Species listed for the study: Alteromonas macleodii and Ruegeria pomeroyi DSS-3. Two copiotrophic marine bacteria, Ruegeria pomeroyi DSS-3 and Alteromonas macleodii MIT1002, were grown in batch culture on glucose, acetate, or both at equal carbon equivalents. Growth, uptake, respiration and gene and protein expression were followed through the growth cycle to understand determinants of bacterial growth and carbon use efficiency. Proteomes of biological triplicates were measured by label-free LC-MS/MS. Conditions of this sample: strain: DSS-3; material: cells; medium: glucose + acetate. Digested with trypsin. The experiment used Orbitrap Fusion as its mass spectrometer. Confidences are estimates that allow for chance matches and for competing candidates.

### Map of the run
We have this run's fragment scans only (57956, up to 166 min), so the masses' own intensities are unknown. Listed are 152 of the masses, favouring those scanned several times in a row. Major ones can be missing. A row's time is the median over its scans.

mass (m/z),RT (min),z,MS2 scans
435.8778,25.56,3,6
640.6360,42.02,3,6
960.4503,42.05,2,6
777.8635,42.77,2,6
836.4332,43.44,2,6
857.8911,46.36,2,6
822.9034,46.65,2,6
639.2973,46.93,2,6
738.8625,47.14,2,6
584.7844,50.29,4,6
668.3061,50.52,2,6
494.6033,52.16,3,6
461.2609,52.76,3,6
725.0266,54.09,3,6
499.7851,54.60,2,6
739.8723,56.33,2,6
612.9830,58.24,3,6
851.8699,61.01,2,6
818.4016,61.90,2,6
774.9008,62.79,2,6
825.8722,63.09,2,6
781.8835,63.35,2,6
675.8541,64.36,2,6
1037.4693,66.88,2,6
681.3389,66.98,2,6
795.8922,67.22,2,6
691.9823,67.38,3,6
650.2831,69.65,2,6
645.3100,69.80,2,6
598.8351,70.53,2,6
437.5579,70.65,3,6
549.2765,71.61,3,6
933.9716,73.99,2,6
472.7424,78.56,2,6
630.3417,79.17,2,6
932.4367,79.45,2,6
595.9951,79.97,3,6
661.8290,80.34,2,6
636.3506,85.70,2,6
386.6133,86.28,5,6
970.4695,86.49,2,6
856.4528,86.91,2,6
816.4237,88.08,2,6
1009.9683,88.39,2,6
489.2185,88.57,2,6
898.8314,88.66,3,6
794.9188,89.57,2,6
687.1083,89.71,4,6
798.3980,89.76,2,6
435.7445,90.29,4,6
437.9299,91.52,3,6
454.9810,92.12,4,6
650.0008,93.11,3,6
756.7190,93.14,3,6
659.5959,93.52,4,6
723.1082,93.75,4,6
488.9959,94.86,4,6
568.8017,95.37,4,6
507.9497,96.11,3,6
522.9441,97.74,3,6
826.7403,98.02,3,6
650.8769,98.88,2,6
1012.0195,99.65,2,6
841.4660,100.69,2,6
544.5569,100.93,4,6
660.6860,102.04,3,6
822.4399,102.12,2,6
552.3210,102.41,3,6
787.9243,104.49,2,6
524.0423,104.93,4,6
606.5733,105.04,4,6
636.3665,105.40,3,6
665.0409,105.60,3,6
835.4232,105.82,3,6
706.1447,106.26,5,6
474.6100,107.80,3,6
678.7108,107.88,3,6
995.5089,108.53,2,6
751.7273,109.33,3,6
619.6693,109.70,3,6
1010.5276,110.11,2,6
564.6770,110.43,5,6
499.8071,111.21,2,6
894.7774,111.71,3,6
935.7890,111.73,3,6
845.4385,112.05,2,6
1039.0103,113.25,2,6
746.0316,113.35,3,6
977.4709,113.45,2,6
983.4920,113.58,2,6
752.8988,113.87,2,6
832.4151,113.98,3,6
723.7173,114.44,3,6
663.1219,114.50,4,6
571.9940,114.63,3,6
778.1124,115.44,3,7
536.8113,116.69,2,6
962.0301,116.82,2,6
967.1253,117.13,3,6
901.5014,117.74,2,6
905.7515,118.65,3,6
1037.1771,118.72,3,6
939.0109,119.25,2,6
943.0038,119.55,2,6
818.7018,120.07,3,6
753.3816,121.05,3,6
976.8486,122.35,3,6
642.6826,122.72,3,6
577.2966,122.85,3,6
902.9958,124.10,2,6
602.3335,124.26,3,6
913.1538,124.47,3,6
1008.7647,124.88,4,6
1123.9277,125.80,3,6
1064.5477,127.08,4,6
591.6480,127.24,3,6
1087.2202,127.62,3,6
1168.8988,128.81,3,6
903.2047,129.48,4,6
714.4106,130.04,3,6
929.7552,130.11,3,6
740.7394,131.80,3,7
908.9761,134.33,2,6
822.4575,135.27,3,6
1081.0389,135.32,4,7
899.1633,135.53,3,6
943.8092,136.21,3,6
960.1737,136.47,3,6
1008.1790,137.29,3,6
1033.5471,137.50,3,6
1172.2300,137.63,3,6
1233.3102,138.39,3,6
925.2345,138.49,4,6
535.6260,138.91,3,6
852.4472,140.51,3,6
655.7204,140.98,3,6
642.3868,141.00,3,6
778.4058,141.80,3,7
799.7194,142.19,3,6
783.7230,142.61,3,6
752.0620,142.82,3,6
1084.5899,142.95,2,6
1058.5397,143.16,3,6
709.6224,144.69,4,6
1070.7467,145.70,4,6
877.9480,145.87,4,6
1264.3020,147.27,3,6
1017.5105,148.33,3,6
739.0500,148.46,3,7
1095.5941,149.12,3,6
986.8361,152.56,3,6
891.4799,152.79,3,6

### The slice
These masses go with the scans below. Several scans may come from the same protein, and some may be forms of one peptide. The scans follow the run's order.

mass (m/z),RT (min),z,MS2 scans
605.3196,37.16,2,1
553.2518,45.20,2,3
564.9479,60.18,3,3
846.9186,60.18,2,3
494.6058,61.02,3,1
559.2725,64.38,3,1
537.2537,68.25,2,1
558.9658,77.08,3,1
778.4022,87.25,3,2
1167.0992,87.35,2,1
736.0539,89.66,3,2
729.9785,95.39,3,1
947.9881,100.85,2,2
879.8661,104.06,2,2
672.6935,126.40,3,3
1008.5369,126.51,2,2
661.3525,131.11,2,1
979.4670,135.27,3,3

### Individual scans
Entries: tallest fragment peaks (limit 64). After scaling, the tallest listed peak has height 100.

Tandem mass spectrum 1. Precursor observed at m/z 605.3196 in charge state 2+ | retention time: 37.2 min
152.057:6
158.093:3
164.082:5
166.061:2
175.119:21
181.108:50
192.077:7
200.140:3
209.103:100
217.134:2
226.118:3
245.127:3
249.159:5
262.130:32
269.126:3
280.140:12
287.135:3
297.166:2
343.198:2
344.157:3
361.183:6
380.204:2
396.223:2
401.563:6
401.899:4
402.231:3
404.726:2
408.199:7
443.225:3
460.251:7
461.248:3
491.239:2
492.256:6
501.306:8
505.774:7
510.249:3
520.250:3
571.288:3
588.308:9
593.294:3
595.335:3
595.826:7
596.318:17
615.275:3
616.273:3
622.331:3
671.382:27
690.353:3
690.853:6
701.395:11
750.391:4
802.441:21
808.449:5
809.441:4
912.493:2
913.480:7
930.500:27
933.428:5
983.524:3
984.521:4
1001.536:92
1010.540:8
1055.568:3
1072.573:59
Peptide call: HAAQTLQVGER, probability 99%
From: Aldehyde dehydrogenase, putative (SPO2608, Q5LQ87)
Fragment assignments: {"y1 +R": 175.12, "y3 +GE": 361.18, "y4 +V": 460.25, "y5 +Q": 588.31, "y6 +L": 701.40, "y7 +T": 802.44, "y8 +Q": 930.50, "y9 +A": 1001.54, "y10 +A": 1072.57, "b2 +HA": 209.10, "b3 +A": 280.14, "b4 +Q": 408.20, "b6 +TL": 622.33, "b7 +Q": 750.39, "y1-NH3": 158.09, "y2-NH3": 287.14, "y3-NH3": 344.16, "y4-NH3": 443.23, "y5-NH3": 571.29, "y8-H2O": 912.49, "y8-NH3": 913.48, "y9-H2O": 983.52, "b3-H2O": 262.13, "b5-H2O": 491.24, "a2": 181.11, "a4": 380.20, "precursor-H2O²⁺": 596.32, "int. QTL": 343.20}

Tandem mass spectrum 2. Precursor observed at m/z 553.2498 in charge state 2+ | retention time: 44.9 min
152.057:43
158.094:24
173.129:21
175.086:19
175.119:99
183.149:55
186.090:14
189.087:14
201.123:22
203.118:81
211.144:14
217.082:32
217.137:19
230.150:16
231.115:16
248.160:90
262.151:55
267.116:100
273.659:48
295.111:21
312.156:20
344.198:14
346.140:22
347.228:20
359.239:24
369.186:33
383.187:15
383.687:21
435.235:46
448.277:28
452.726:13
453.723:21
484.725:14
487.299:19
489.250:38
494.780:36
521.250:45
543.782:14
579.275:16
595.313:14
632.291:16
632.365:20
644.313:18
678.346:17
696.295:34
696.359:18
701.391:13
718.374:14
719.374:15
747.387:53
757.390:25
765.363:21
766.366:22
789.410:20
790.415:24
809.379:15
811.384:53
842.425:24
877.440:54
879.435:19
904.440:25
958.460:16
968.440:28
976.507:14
Peptide call: M[+15.9949]FDTM[+15.9949]TVTK, probability 99%
From: Cytochrome c552 (cycM, Q5LMM5)
Fragment assignments: {"y2 +TK": 248.16, "y3 +V": 347.23, "y4 +T": 448.28, "y5 +M[+15.9949]": 595.31, "y6 +T": 696.36, "y7 +D": 811.38, "y8 +F": 958.46, "b2 +M[+15.9949]F": 295.11, "y2-H2O": 230.15, "y6-CH4SO": 632.37, "y6-H2O": 678.35, "y7-CH4SO": 747.39, "b2-CH4SO": 231.12, "b3-CH4SO": 346.14, "a2": 267.12, "precursor-CH4SO²⁺": 521.25}

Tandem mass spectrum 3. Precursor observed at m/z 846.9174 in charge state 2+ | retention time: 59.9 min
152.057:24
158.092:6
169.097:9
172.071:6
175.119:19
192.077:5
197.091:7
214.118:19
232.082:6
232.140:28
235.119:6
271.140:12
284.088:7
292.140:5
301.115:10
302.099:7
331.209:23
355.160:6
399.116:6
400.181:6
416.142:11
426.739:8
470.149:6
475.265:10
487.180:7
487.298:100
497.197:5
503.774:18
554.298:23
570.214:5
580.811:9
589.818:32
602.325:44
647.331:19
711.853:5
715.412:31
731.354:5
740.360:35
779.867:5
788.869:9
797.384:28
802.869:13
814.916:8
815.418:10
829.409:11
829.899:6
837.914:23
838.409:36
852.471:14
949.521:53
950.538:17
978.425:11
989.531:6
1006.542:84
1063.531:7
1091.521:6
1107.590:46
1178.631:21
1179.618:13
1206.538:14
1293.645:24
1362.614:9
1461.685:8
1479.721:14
Peptide call: VNGEDATGPHLDGVVGR, probability 99%
From: Cytochrome c552 (cycM, Q5LMM5)
Fragment assignments: {"y1 +R": 175.12, "y2 +G": 232.14, "y3 +V": 331.21, "y5 +GV": 487.30, "y6 +D": 602.33, "y7 +L": 715.41, "y8 +H": 852.47, "y8²⁺": 426.74, "y9 +P": 949.52, "y9²⁺": 475.27, "y10 +G": 1006.54, "y10²⁺": 503.77, "y11 +T": 1107.59, "y11²⁺": 554.30, "y12 +A": 1178.63, "y12²⁺": 589.82, "y13 +D": 1293.65, "y13²⁺": 647.33, "y14²⁺ +E": 711.85, "y15 +G": 1479.72, "y15²⁺": 740.36, "y16²⁺ +N": 797.38, "b2 +VN": 214.12, "b3 +G": 271.14, "b4 +E": 400.18, "b10": 978.43, "b11 +L": 1091.52, "b12 +D": 1206.54, "b14 +GV": 1362.61, "b15 +V": 1461.69, "b15²⁺": 731.35, "y1-NH3": 158.09, "y12-H2O²⁺": 580.81, "y16-NH3²⁺": 788.87, "b2-NH3": 197.09, "b5-H2O": 497.20, "precursor-H2O²⁺": 837.91, "precursor-NH3²⁺": 838.41, "int. NG": 172.07, "int. PH": 235.12, "int. GED-H2O": 284.09, "int. GPH": 292.14, "int. NGE": 301.12, "int. GED": 302.10, "int. NGED": 416.14}

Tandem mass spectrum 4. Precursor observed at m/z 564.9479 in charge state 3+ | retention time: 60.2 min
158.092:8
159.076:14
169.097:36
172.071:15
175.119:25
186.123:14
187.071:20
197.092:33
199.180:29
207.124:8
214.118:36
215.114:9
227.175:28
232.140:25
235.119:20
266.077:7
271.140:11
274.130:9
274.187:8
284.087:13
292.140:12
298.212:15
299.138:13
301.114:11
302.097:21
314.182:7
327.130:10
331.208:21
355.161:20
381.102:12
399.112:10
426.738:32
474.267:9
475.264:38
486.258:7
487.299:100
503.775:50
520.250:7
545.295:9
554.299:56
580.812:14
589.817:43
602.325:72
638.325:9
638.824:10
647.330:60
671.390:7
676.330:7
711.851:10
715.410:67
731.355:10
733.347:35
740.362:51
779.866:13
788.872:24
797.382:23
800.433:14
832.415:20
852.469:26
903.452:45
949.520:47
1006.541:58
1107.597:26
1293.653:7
The same neutral mass as scan 3, in a different charge state and at about the same time. Shared peaks include scan 3's y11, y11²⁺, y12²⁺, y13, y13²⁺, y14²⁺, y15²⁺ and y16²⁺.
Peptide call: VNGEDATGPHLDGVVGR, probability 99%
From: Cytochrome c552 (cycM, Q5LMM5)
Fragment assignments: {"y1 +R": 175.12, "y2 +G": 232.14, "y3 +V": 331.21, "y5 +GV": 487.30, "y6 +D": 602.33, "y7 +L": 715.41, "y8 +H": 852.47, "y8²⁺": 426.74, "y9 +P": 949.52, "y9²⁺": 475.26, "y10 +G": 1006.54, "y10²⁺": 503.78, "y11 +T": 1107.60, "y11²⁺": 554.30, "y12²⁺ +A": 589.82, "y13 +D": 1293.65, "y13²⁺": 647.33, "y14²⁺ +E": 711.85, "y15²⁺ +G": 740.36, "y16²⁺ +N": 797.38, "b2 +VN": 214.12, "b3 +G": 271.14, "b15²⁺": 731.36, "y1-NH3": 158.09, "y2-NH3": 215.11, "y3-NH3": 314.18, "y11-H2O²⁺": 545.30, "y12-H2O²⁺": 580.81, "y13-H2O²⁺": 638.33, "y16-NH3²⁺": 788.87, "b2-NH3": 197.09, "a2": 186.12, "int. TG": 159.08, "int. NG": 172.07, "int. GE": 187.07, "int. PH-CO": 207.12, "int. PH": 235.12, "int. GED-H2O": 284.09, "int. GPH": 292.14, "int. NGE": 301.11, "int. GED": 302.10, "int. PHLDG": 520.25, "y13-H2O²⁺ iso1": 638.82}

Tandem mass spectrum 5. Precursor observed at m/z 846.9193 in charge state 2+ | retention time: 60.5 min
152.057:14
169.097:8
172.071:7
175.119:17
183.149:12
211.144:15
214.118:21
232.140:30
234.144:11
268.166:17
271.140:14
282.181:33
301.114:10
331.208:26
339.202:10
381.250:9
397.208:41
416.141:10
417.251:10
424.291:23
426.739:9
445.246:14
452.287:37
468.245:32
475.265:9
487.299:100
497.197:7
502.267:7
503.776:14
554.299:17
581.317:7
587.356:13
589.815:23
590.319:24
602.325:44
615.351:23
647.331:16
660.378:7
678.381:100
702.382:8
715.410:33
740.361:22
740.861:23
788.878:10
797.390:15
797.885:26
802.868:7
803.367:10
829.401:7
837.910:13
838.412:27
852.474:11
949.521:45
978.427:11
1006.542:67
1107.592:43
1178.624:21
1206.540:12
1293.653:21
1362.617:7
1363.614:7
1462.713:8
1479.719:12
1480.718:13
Same neutral mass as scan 4, in a different charge state and at about the same time. The peaks in common include that scan's y10²⁺, y11, y11²⁺, y12²⁺, y13, y13²⁺, y15²⁺ and y16²⁺.
Peptide call: VNGEDATGPHLDGVVGR, probability 99%
From: Cytochrome c552 (cycM, Q5LMM5)
Fragment assignments: {"y1 +R": 175.12, "y2 +G": 232.14, "y3 +V": 331.21, "y5 +GV": 487.30, "y6 +D": 602.33, "y7 +L": 715.41, "y8 +H": 852.47, "y8²⁺": 426.74, "y9 +P": 949.52, "y9²⁺": 475.27, "y10 +G": 1006.54, "y10²⁺": 503.78, "y11 +T": 1107.59, "y11²⁺": 554.30, "y12 +A": 1178.62, "y12²⁺": 589.82, "y13 +D": 1293.65, "y13²⁺": 647.33, "y15 +GE": 1479.72, "y15²⁺": 740.36, "y16²⁺ +N": 797.39, "b2 +VN": 214.12, "b3 +G": 271.14, "b10": 978.43, "b12 +LD": 1206.54, "b14 +GV": 1362.62, "y16-NH3²⁺": 788.88, "b5-H2O": 497.20, "precursor-H2O²⁺": 837.91, "precursor-NH3²⁺": 838.41, "int. NG": 172.07, "int. NGE": 301.11, "int. NGED": 416.14, "y12²⁺ iso1": 590.32, "y15²⁺ iso1": 740.86, "y16²⁺ iso1": 797.89, "b14 iso1": 1363.61, "y15 iso1": 1480.72}

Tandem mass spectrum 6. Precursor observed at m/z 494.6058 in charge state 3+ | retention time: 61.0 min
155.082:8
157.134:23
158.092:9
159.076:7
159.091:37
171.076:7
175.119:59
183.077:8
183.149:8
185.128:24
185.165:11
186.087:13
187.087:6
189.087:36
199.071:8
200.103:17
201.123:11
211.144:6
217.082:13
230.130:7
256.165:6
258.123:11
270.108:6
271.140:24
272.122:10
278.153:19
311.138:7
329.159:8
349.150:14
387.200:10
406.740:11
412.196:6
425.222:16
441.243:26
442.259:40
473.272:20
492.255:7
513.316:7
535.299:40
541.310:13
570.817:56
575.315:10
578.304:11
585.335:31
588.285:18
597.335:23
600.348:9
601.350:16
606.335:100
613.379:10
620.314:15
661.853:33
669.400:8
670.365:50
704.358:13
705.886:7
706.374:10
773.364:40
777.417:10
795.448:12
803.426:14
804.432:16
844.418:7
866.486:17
Peptide call: AAQAAWAARPLAER, probability 99%
From: Aldehyde dehydrogenase, putative (SPO2608, Q5LQ87)
Fragment assignments: {"y1 +R": 175.12, "y5": 585.34, "y7²⁺ +AR": 406.74, "y8²⁺ +A": 442.26, "y9²⁺ +W": 535.30, "y10²⁺ +A": 570.82, "y11²⁺ +A": 606.34, "y12²⁺ +Q": 670.37, "y13²⁺ +A": 705.89, "b3 +AAQ": 271.14, "y1-NH3": 158.09, "y7-NH3": 795.45, "y8-NH3": 866.49, "y11-H2O²⁺": 597.34, "y12-NH3²⁺": 661.85, "int. LA-CO": 157.13, "int. PL-CO": 183.15, "int. LA": 185.13, "int. AQ": 200.10, "int. PL": 211.14, "int. AW-CO": 230.13, "int. AW": 258.12, "int. AAW": 329.16, "immonium W": 159.09}

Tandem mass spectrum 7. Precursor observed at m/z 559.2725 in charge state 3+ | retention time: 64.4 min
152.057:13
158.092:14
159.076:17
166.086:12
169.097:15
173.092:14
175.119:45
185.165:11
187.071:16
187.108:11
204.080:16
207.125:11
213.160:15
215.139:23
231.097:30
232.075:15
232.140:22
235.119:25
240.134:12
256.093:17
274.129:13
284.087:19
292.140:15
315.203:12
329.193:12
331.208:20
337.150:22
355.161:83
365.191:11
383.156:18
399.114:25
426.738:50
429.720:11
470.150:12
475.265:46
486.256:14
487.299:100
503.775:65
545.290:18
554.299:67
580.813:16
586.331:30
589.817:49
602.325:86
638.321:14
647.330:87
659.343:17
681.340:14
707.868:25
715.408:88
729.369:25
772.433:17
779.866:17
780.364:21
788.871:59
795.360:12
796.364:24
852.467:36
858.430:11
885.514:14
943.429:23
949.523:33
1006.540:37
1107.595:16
Compared with scan 3, the neutral mass is about 17.02 Da lighter. Recurring here: scan 3's y9, y9²⁺, y10, y10²⁺, y11, y11²⁺, y12²⁺ and y13²⁺. Shifted by that mass, divided by the ion's charge: that scan's b4 to 383.16, y16²⁺ to 788.87.
Peptide call: VN[-17.0265]GEDATGPHLDGVVGR, probability 70%
From: Cytochrome c552 (cycM, Q5LMM5), if the peptide is right
Fragment assignments: {"y1 +R": 175.12, "y2 +G": 232.14, "y3 +V": 331.21, "y5 +GV": 487.30, "y6 +D": 602.33, "y7 +L": 715.41, "y8 +H": 852.47, "y8²⁺": 426.74, "y9 +P": 949.52, "y9²⁺": 475.27, "y10 +G": 1006.54, "y10²⁺": 503.78, "y11 +T": 1107.60, "y11²⁺": 554.30, "y12²⁺ +A": 589.82, "y13²⁺ +D": 647.33, "y16²⁺ +N[-17.0265]GE": 788.87, "b4": 383.16, "y1-NH3": 158.09, "y11-H2O²⁺": 545.29, "y12-H2O²⁺": 580.81, "y13-H2O²⁺": 638.32, "y16-H2O²⁺": 779.87, "y16-NH3²⁺": 780.36, "a2": 169.10, "a4": 355.16, "int. TG": 159.08, "int. AT": 173.09, "int. GE": 187.07, "int. PH-CO": 207.13, "int. PH": 235.12, "int. N[-17.0265]GE": 284.09, "int. GPH": 292.14, "int. N[-17.0265]GED": 399.11}

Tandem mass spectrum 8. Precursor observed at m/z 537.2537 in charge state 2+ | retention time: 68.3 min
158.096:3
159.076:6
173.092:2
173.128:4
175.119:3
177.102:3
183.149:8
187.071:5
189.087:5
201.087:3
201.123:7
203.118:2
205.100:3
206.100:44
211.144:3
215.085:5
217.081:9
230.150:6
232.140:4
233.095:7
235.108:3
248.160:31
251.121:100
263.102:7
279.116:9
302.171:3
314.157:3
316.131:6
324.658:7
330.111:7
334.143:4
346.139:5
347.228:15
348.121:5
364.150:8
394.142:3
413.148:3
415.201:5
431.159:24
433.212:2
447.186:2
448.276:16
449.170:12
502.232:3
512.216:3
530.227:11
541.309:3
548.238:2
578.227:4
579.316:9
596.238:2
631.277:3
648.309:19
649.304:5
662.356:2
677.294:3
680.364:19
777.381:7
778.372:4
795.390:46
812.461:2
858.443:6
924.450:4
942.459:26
Compared with scan 2, the neutral mass is about 31.99 Da lighter. The peaks in common include scan 2's y2, y3 and y4.
Peptide call: MFDTMTVTK, probability 99%
From: Cytochrome c552 (cycM, Q5LMM5)
Fragment assignments: {"y2 +TK": 248.16, "y3 +V": 347.23, "y4 +T": 448.28, "y5 +M": 579.32, "y6 +T": 680.36, "y7 +D": 795.39, "y8 +F": 942.46, "b2 +MF": 279.12, "b3 +D": 394.14, "y2-H2O": 230.15, "y6-H2O": 662.36, "y7-H2O": 777.38, "y8-H2O": 924.45, "a2": 251.12, "int. TV-CO": 173.13, "int. DT-CO": 189.09, "int. TV": 201.12, "int. TM-CO": 205.10, "int. TM-H2O": 215.09, "int. DT": 217.08, "int. TM": 233.10, "int. FD-CO": 235.11, "int. FD": 263.10, "int. TVT": 302.17, "int. TMT-H2O": 316.13, "int. DTM-H2O": 330.11, "int. TMT": 334.14, "int. FDT-H2O": 346.14, "int. DTM": 348.12, "int. FDT": 364.15, "int. TMTV": 433.21, "int. DTMT": 449.17}

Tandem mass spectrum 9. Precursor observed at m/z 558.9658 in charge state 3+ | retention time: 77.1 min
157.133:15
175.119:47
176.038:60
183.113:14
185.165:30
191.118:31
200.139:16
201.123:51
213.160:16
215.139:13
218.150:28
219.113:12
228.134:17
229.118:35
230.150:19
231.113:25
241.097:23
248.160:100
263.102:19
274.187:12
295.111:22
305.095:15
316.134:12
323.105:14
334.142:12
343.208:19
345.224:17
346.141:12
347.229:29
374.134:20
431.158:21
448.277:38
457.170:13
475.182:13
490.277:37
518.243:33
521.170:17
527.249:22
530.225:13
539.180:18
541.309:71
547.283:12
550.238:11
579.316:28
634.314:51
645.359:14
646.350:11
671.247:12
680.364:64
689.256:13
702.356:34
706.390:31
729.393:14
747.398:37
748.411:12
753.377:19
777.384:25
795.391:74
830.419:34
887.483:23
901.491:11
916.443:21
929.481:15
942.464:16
Peptide call: FAQVARDQIEDAIAK, probability 90%
From: Aldehyde dehydrogenase, putative (SPO2608, Q5LQ87)
Fragment assignments: {"y2 +AK": 218.15, "y6": 646.35, "y8 +QI": 887.48, "b2 +FA": 219.11, "y2-H2O": 200.14, "y2-NH3": 201.12, "a2": 191.12}

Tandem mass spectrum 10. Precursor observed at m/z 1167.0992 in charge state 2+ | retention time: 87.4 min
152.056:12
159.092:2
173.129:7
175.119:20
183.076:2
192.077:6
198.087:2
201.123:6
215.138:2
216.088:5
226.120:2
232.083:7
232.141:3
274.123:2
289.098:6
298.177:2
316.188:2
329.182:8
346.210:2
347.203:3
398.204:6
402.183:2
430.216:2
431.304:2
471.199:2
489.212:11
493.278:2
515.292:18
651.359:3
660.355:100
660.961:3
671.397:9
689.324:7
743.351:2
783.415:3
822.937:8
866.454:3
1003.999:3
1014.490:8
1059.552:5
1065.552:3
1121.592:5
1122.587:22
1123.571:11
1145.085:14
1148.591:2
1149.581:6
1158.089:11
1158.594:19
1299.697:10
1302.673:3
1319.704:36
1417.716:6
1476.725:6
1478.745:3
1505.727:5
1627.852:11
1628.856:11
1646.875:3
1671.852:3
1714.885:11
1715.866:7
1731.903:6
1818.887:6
Peptide call: TVQC[+57.0215]ISPIDGSVYLERPAATR, probability 99%
From: Aldehyde dehydrogenase, putative (SPO2608, Q5LQ87)
Fragment assignments: {"y1 +R": 175.12, "y3 +AT": 347.20, "y5 +PA": 515.29, "y6 +R": 671.40, "y12": 1319.70, "y12²⁺": 660.36, "y15²⁺ +PID": 822.94, "y16 +S": 1731.90, "y16²⁺": 866.45, "b2 +TV": 201.12, "b3 +Q": 329.18, "b4 +C[+57.0215]": 489.21, "b6 +IS": 689.32, "b9 +PID": 1014.49, "b16": 1818.89, "y7-NH3": 783.42, "y9-NH3": 1059.55, "y12-NH3": 1302.67, "y13-NH3": 1417.72, "y15-NH3": 1627.85, "y16-NH3": 1714.89, "b4-H2O": 471.20, "a2": 173.13, "precursor-H2O²⁺": 1158.09, "precursor-NH3²⁺": 1158.59, "int. C[+57.0215]I": 274.12, "int. QC[+57.0215]": 289.10, "int. ISP": 298.18, "int. QC[+57.0215]I": 402.18, "y15-NH3 iso1": 1628.86}

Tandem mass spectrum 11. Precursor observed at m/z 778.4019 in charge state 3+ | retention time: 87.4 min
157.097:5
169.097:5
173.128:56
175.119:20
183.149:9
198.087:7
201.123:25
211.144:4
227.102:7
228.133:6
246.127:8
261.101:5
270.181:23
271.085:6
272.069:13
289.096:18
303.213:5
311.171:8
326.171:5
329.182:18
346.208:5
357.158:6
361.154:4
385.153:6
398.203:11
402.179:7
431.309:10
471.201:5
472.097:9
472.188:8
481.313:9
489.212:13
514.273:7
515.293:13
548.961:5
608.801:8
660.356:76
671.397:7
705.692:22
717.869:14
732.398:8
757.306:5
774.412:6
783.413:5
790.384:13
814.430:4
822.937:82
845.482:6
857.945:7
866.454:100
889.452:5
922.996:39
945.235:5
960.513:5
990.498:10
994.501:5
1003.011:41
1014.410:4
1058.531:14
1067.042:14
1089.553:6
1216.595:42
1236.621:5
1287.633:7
The same neutral mass as scan 10, at another charge and at about the same time. Shared peaks include scan 10's b3, b4, y1, y5, y6, y12²⁺, y15²⁺ and y16²⁺.
Peptide call: TVQC[+57.0215]ISPIDGSVYLERPAATR, probability 99%
From: Aldehyde dehydrogenase, putative (SPO2608, Q5LQ87)
Fragment assignments: {"y1 +R": 175.12, "y5": 515.29, "y6 +R": 671.40, "y12²⁺": 660.36, "y13²⁺ +D": 717.87, "y14²⁺ +I": 774.41, "y15²⁺ +P": 822.94, "y16²⁺ +S": 866.45, "y17²⁺ +I": 923.00, "y18²⁺ +C[+57.0215]": 1003.01, "y19²⁺ +Q": 1067.04, "b2 +TV": 201.12, "b3 +Q": 329.18, "b4 +C[+57.0215]": 489.21, "y7-NH3": 783.41, "y15-NH3²⁺": 814.43, "y16-NH3²⁺": 857.95, "y18-NH3²⁺": 994.50, "y19-NH3²⁺": 1058.53, "b3-H2O": 311.17, "b4-H2O": 471.20, "b4-NH3": 472.19, "a2": 173.13, "int. PA": 169.10, "int. PI-CO": 183.15, "int. PI": 211.14, "int. VQ": 228.13, "int. QC[+57.0215]-CO": 261.10, "int. QC[+57.0215]": 289.10, "int. PID": 326.17, "int. C[+57.0215]IS": 361.15, "int. QC[+57.0215]I": 402.18}

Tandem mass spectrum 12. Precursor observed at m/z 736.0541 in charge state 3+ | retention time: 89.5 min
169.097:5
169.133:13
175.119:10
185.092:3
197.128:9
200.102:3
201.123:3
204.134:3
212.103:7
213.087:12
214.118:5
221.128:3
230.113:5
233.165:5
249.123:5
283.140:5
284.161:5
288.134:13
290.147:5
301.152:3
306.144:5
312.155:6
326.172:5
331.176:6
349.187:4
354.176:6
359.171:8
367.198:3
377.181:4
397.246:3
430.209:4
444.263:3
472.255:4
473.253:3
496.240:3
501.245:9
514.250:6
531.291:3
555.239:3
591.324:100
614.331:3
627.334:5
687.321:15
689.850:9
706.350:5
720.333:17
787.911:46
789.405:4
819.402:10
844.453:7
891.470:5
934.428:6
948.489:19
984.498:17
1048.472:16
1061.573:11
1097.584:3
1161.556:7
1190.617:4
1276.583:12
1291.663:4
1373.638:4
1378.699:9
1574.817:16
Peptide call: AAAGTFIPVSTELGGKDPGYVR, probability 99%
From: Aldehyde dehydrogenase, putative (SPO2608, Q5LQ87)
Fragment assignments: {"y1 +R": 175.12, "y5": 591.32, "y6 +D": 706.35, "y8 +GK": 891.47, "y9 +G": 948.49, "y10 +L": 1061.57, "y10²⁺": 531.29, "y11 +E": 1190.62, "y12 +T": 1291.66, "y13 +S": 1378.70, "y13²⁺": 689.85, "y15 +PV": 1574.82, "y15²⁺": 787.91, "y16²⁺ +I": 844.45, "b3 +AAA": 214.12, "b5-H2O": 354.18, "b6-H2O": 501.25, "b7-H2O": 614.33, "int. DP-CO": 185.09, "int. AAG": 200.10, "int. AGT-H2O": 212.10, "int. DP": 213.09, "int. TF-CO": 221.13, "int. AGT": 230.11, "int. TF": 249.12, "int. PVS": 284.16, "int. GTF-H2O": 288.13, "int. GKD": 301.15, "int. GTF": 306.14, "int. AGTF": 377.18, "int. IPVS": 397.25, "int. PVSTE": 514.25, "int. PVSTEL": 627.33}
Another precursor seems to contribute: VPDINDVGLMEDR/2 at m/z 736.86, with b2 197.13, y2 290.15, b3 312.16, y6 720.33, y7 819.40, y8 934.43, y9 1048.47, y10 1161.56, y11 1276.58, y12 1373.64

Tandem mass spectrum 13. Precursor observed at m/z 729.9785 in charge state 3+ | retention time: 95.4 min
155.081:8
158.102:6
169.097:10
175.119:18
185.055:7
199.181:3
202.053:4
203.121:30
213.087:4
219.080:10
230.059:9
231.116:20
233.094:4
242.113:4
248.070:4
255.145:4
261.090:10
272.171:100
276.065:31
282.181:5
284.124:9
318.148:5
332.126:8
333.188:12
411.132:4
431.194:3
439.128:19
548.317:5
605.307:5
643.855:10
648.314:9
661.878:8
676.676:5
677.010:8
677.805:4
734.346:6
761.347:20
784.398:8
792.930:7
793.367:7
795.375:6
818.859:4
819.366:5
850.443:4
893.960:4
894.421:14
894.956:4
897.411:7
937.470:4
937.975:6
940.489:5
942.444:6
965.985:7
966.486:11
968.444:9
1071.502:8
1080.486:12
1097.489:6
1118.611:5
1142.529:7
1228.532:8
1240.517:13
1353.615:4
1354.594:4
Peptide call: C[+57.0215]DYLDPALC[+57.0215]WTGC[+57.0215]KDTGR, probability 99%
From: Aldehyde dehydrogenase, putative (SPO2608, Q5LQ87)
Fragment assignments: {"y1 +R": 175.12, "y3 +TG": 333.19, "y7": 793.37, "y9 +WT": 1080.49, "y10 +C[+57.0215]": 1240.52, "y11 +L": 1353.62, "y13²⁺ +PA": 761.35, "y14²⁺ +D": 818.86, "b2 +C[+57.0215]D": 276.07, "b3 +Y": 439.13, "a2": 248.07, "a3": 411.13, "int. PAL": 282.18, "int. DPA": 284.12, "y14²⁺ iso1": 819.37}

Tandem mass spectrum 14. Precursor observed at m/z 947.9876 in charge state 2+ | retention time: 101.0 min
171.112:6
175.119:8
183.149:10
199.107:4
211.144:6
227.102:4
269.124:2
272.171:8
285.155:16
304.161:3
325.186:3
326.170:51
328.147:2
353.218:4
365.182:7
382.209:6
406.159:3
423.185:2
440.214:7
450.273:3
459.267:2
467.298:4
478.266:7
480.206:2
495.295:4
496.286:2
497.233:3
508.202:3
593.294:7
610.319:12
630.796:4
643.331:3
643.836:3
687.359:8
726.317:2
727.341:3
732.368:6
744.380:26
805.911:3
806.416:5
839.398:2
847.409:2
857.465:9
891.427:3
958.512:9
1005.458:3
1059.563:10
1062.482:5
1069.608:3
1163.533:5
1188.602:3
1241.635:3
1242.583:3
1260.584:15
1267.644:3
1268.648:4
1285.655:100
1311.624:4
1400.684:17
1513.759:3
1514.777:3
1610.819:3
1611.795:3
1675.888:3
Peptide call: LGNPLDPETTIGPMANVR, probability 99%
From: Aldehyde dehydrogenase, putative (SPO2608, Q5LQ87)
Fragment assignments: {"y1 +R": 175.12, "y4 +ANV": 459.27, "y6 +PM": 687.36, "y7 +G": 744.38, "y8 +I": 857.47, "y9 +T": 958.51, "y10 +T": 1059.56, "y11 +E": 1188.60, "y12 +P": 1285.66, "y12²⁺": 643.33, "y13 +D": 1400.68, "y14 +L": 1513.76, "y15 +P": 1610.82, "y15²⁺": 805.91, "b2 +LG": 171.11, "b3 +N": 285.16, "b4 +P": 382.21, "b5 +L": 495.30, "b6 +D": 610.32, "y12-H2O": 1267.64, "b4-NH3": 365.18, "b5-NH3": 478.27, "b6-NH3": 593.29, "a5": 467.30, "int. PL-CO": 183.15, "int. PE-CO": 199.11, "int. PL": 211.14, "int. PE": 227.10, "int. GNP": 269.12, "int. NPL": 325.19, "int. PLD": 326.17, "int. PET": 328.15, "int. NPLD": 440.21, "y12²⁺ iso1": 643.84, "y15²⁺ iso1": 806.42, "y12-H2O iso1": 1268.65}
Another precursor seems to contribute: GNGPTSDLPHGAAYELPTGGTDWIEER/3 at m/z 947.44, with y2 304.16, y5 732.37, y8 1005.46, y9 1062.48, y10 1163.53, y11 1260.58

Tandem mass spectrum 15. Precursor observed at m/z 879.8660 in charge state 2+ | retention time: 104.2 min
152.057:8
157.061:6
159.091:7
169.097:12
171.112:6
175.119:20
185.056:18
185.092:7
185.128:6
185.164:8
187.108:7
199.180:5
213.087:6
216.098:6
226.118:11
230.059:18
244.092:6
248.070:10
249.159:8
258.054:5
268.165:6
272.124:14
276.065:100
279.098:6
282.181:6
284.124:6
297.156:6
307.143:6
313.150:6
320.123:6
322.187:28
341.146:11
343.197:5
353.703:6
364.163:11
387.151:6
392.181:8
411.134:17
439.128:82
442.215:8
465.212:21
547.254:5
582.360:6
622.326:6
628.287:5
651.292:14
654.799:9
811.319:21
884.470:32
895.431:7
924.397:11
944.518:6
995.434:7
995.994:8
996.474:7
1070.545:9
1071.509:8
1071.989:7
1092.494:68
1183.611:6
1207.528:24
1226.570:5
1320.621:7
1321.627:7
Relative to scan 13, the neutral mass is about 429.20 Da lighter. The peaks in common include scan 13's b2 and b3. Moved by the same mass: scan 13's y7 to 364.16 (y3 here), y9 to 651.29 (y5 here), y10 to 811.32 (y6 here), y11 to 924.40 (y7 here).
Peptide call: C[+57.0215]DYLDPALC[+57.0215]WTGC[+57.0215]K, probability 99%
From: Aldehyde dehydrogenase, putative (SPO2608, Q5LQ87)
Fragment assignments: {"y2 +C[+57.0215]K": 307.14, "y3 +G": 364.16, "y4 +T": 465.21, "y5 +W": 651.29, "y6 +C[+57.0215]": 811.32, "y7 +L": 924.40, "y8 +A": 995.43, "y9 +P": 1092.49, "y10 +D": 1207.53, "y11 +L": 1320.62, "b2 +C[+57.0215]D": 276.07, "b3 +Y": 439.13, "b2-H2O": 258.05, "a2": 248.07, "a3": 411.13, "int. PA": 169.10, "int. DP-CO": 185.09, "int. AL": 185.13, "int. DP": 213.09, "int. DY": 279.10, "int. PAL": 282.18, "int. DPA": 284.12, "int. DYL": 392.18, "int. PALC[+57.0215]": 442.22, "int. PALC[+57.0215]W": 628.29, "immonium W": 159.09, "y11 iso1": 1321.63}

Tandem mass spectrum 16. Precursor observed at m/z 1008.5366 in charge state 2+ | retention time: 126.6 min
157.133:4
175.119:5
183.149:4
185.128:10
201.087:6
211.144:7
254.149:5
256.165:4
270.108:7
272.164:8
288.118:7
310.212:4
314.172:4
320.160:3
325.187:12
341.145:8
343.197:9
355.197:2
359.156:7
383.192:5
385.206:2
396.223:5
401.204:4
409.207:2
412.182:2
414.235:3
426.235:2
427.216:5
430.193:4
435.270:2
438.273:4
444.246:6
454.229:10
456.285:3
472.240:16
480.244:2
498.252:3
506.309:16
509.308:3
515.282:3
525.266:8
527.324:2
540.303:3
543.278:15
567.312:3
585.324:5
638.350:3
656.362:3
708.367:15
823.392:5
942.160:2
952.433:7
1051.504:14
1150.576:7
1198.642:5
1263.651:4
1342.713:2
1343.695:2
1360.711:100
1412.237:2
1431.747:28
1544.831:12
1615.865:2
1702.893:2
Peptide call: IAESALAPLVVEDSDAFLR, probability 99%
From: Aldehyde dehydrogenase, putative (SPO2608, Q5LQ87)
Fragment assignments: {"y1 +R": 175.12, "y3 +FL": 435.27, "y4 +A": 506.31, "y6 +SD": 708.37, "y7 +D": 823.39, "y8 +E": 952.43, "y9 +V": 1051.50, "y10 +V": 1150.58, "y11 +L": 1263.65, "y12 +P": 1360.71, "y13 +A": 1431.75, "y14 +L": 1544.83, "y15 +A": 1615.87, "y16 +S": 1702.89, "b2 +IA": 185.13, "b3 +E": 314.17, "b4 +S": 401.20, "b5 +A": 472.24, "b6 +L": 585.32, "b7 +A": 656.36, "y12-NH3": 1343.70, "b4-H2O": 383.19, "b5-H2O": 454.23, "b6-H2O": 567.31, "b7-H2O": 638.35, "a2": 157.13, "a5": 444.25, "int. PL-CO": 183.15, "int. AE": 201.09, "int. PL": 211.14, "int. ALA": 256.17, "int. AES-H2O": 270.11, "int. AES": 288.12, "int. PLV": 310.21, "int. SALA": 343.20, "int. AESA": 359.16}

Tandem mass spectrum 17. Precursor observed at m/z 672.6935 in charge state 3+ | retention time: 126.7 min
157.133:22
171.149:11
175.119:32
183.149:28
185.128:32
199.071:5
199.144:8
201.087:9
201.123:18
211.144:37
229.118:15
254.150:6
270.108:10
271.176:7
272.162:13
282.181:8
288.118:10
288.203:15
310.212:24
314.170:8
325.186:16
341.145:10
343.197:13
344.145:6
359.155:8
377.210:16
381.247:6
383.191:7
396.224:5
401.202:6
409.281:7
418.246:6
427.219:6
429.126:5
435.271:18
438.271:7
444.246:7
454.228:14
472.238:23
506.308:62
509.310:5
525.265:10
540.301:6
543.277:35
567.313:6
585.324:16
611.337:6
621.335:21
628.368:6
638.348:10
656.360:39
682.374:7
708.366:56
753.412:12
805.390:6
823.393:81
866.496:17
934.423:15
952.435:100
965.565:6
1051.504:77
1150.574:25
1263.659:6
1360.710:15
The same neutral mass as scan 16, in a different charge state and at about the same time. Recurring here: that scan's y4, y6, y7, y8, y9, y10, y11 and y12.
Peptide call: IAESALAPLVVEDSDAFLR, probability 99%
From: Aldehyde dehydrogenase, putative (SPO2608, Q5LQ87)
Fragment assignments: {"y1 +R": 175.12, "y2 +L": 288.20, "y3 +F": 435.27, "y4 +A": 506.31, "y5 +D": 621.34, "y6 +S": 708.37, "y7 +D": 823.39, "y8 +E": 952.44, "y9 +V": 1051.50, "y10 +V": 1150.57, "y11 +L": 1263.66, "y12 +P": 1360.71, "b2 +IA": 185.13, "b3 +E": 314.17, "b4 +S": 401.20, "b5 +A": 472.24, "b6 +L": 585.32, "b7 +A": 656.36, "b8 +P": 753.41, "b9 +L": 866.50, "b10 +V": 965.57, "y2-NH3": 271.18, "y3-NH3": 418.25, "y7-H2O": 805.39, "y8-H2O": 934.42, "b4-H2O": 383.19, "b5-H2O": 454.23, "b6-H2O": 567.31, "b7-H2O": 638.35, "a2": 157.13, "a5": 444.25, "a7": 628.37, "int. VV-CO": 171.15, "int. PL-CO": 183.15, "int. VV": 199.14, "int. AE": 201.09, "int. VE-CO": 201.12, "int. PL": 211.14, "int. VE": 229.12, "int. SAL-H2O": 254.15, "int. AES-H2O": 270.11, "int. SAL": 272.16, "int. LAP": 282.18, "int. AES": 288.12, "int. PLV": 310.21, "int. SALA": 343.20, "int. VED": 344.15, "int. AESA": 359.16, "int. APLV": 381.25, "int. PLVV": 409.28}

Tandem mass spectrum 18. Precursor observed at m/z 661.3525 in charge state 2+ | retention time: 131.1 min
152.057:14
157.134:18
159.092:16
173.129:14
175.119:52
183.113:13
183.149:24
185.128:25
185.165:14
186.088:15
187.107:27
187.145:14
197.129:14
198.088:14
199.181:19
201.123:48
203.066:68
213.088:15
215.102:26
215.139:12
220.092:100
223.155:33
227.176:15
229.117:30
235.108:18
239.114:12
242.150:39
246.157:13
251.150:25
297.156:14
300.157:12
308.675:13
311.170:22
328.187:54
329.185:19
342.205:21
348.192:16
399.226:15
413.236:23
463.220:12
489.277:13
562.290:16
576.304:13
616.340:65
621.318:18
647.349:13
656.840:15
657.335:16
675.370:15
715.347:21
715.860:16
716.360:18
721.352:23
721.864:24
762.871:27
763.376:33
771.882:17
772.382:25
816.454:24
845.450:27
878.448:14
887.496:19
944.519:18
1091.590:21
Peptide call: VDLIAYLQSVSN, probability 90%
From: Cytochrome c552 (cycM, Q5LMM5)
Fragment assignments: {"y2 +SN": 220.09, "b2 +VD": 215.10, "b3 +L": 328.19, "b6 +IAY": 675.37, "y2-NH3": 203.07, "a2": 187.11, "int. DLI": 342.21, "int. IAY": 348.19, "int. DLIA": 413.24}

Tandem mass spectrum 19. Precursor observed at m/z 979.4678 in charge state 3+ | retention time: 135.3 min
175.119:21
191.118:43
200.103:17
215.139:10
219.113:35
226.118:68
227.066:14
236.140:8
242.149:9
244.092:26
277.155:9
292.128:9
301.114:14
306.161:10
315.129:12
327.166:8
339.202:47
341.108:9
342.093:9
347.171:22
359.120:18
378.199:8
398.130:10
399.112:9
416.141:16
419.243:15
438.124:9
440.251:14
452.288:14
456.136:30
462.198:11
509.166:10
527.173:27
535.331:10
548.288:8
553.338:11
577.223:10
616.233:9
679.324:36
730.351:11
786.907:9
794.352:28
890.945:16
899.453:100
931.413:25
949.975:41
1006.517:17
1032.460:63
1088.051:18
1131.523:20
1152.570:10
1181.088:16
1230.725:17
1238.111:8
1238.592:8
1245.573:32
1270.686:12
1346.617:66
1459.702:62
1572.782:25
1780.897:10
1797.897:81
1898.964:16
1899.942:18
Peptide call: FAQDDGGAYLTPQILTNVTHDMEIMR, probability 99%
From: Aldehyde dehydrogenase, putative (SPO2608, Q5LQ87)
Fragment assignments: {"y1 +R": 175.12, "y2 +M": 306.16, "y3 +I": 419.24, "y4 +E": 548.29, "y5 +M": 679.32, "y6 +D": 794.35, "y7 +H": 931.41, "y8 +T": 1032.46, "y9 +V": 1131.52, "y10 +N": 1245.57, "y11 +T": 1346.62, "y12 +L": 1459.70, "y12²⁺": 730.35, "y13 +I": 1572.78, "y15 +PQ": 1797.90, "y15²⁺": 899.45, "y16²⁺ +T": 949.98, "y17²⁺ +L": 1006.52, "y18²⁺ +Y": 1088.05, "y22²⁺": 1238.11, "b2 +FA": 219.11, "b3 +Q": 347.17, "b4 +D": 462.20, "b5 +D": 577.22, "y15-NH3²⁺": 890.95, "b6-H2O": 616.23, "a2": 191.12, "int. AQ": 200.10, "int. LT": 215.14, "int. PQ": 226.12, "int. QI": 242.15, "int. QD": 244.09, "int. YL": 277.16, "int. GAY": 292.13, "int. DGGA": 301.11, "int. AQD": 315.13, "int. TPQ": 327.17, "int. PQI": 339.20, "int. QDD": 359.12, "int. YLT": 378.20, "int. QDDG": 416.14, "int. LTPQ": 440.25, "int. PQIL": 452.29, "int. PQILT": 553.34}

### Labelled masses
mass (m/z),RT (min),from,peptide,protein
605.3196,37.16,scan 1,HAAQTLQVGER,"Aldehyde dehydrogenase, putative (Q5LQ87)"
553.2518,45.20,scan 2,M[+15.9949]FDTM[+15.9949]TVTK,cycM
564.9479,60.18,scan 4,VNGEDATGPHLDGVVGR,cycM
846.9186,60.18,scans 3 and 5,VNGEDATGPHLDGVVGR,cycM
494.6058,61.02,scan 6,AAQAAWAARPLAER,"Aldehyde dehydrogenase, putative (Q5LQ87)"
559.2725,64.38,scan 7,VN[-17.0265]GEDATGPHLDGVVGR (uncertain),"cycM, if the peptide is right"
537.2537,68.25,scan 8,MFDTMTVTK,cycM
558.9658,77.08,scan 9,FAQVARDQIEDAIAK,"Aldehyde dehydrogenase, putative (Q5LQ87)"
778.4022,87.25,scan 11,TVQC[+57.0215]ISPIDGSVYLERPAATR,"Aldehyde dehydrogenase, putative (Q5LQ87)"
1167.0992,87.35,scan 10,TVQC[+57.0215]ISPIDGSVYLERPAATR,"Aldehyde dehydrogenase, putative (Q5LQ87)"
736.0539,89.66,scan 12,AAAGTFIPVSTELGGKDPGYVR,"Aldehyde dehydrogenase, putative (Q5LQ87)"
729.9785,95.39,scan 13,C[+57.0215]DYLDPALC[+57.0215]WTGC[+57.0215]KDTGR,"Aldehyde dehydrogenase, putative (Q5LQ87)"
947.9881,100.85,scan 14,LGNPLDPETTIGPMANVR,"Aldehyde dehydrogenase, putative (Q5LQ87)"
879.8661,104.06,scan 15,C[+57.0215]DYLDPALC[+57.0215]WTGC[+57.0215]K,"Aldehyde dehydrogenase, putative (Q5LQ87)"
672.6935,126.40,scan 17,IAESALAPLVVEDSDAFLR,"Aldehyde dehydrogenase, putative (Q5LQ87)"
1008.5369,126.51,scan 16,IAESALAPLVVEDSDAFLR,"Aldehyde dehydrogenase, putative (Q5LQ87)"
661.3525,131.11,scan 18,VDLIAYLQSVSN,cycM
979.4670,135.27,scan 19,FAQDDGGAYLTPQILTNVTHDMEIMR,"Aldehyde dehydrogenase, putative (Q5LQ87)"

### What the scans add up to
- Scans 1, 6, 9, 10, 11, 12, 13, 14, 15, 16, 17 and 19: 10 peptides of Aldehyde dehydrogenase, putative (SPO2608, Q5LQ87). These scans cover residues 4-24, 36-49, 98-116, 157-167, 219-240, 293-325, 334-359 and 418-435 of its 458 residues.
- Scans 2, 3, 4, 5, 8 and 18: 3 peptides of Cytochrome c552 (cycM, Q5LMM5). These scans cover residues 1-9, 87-103 and 157-168 of its 168 residues. Scan 7 may belong here too.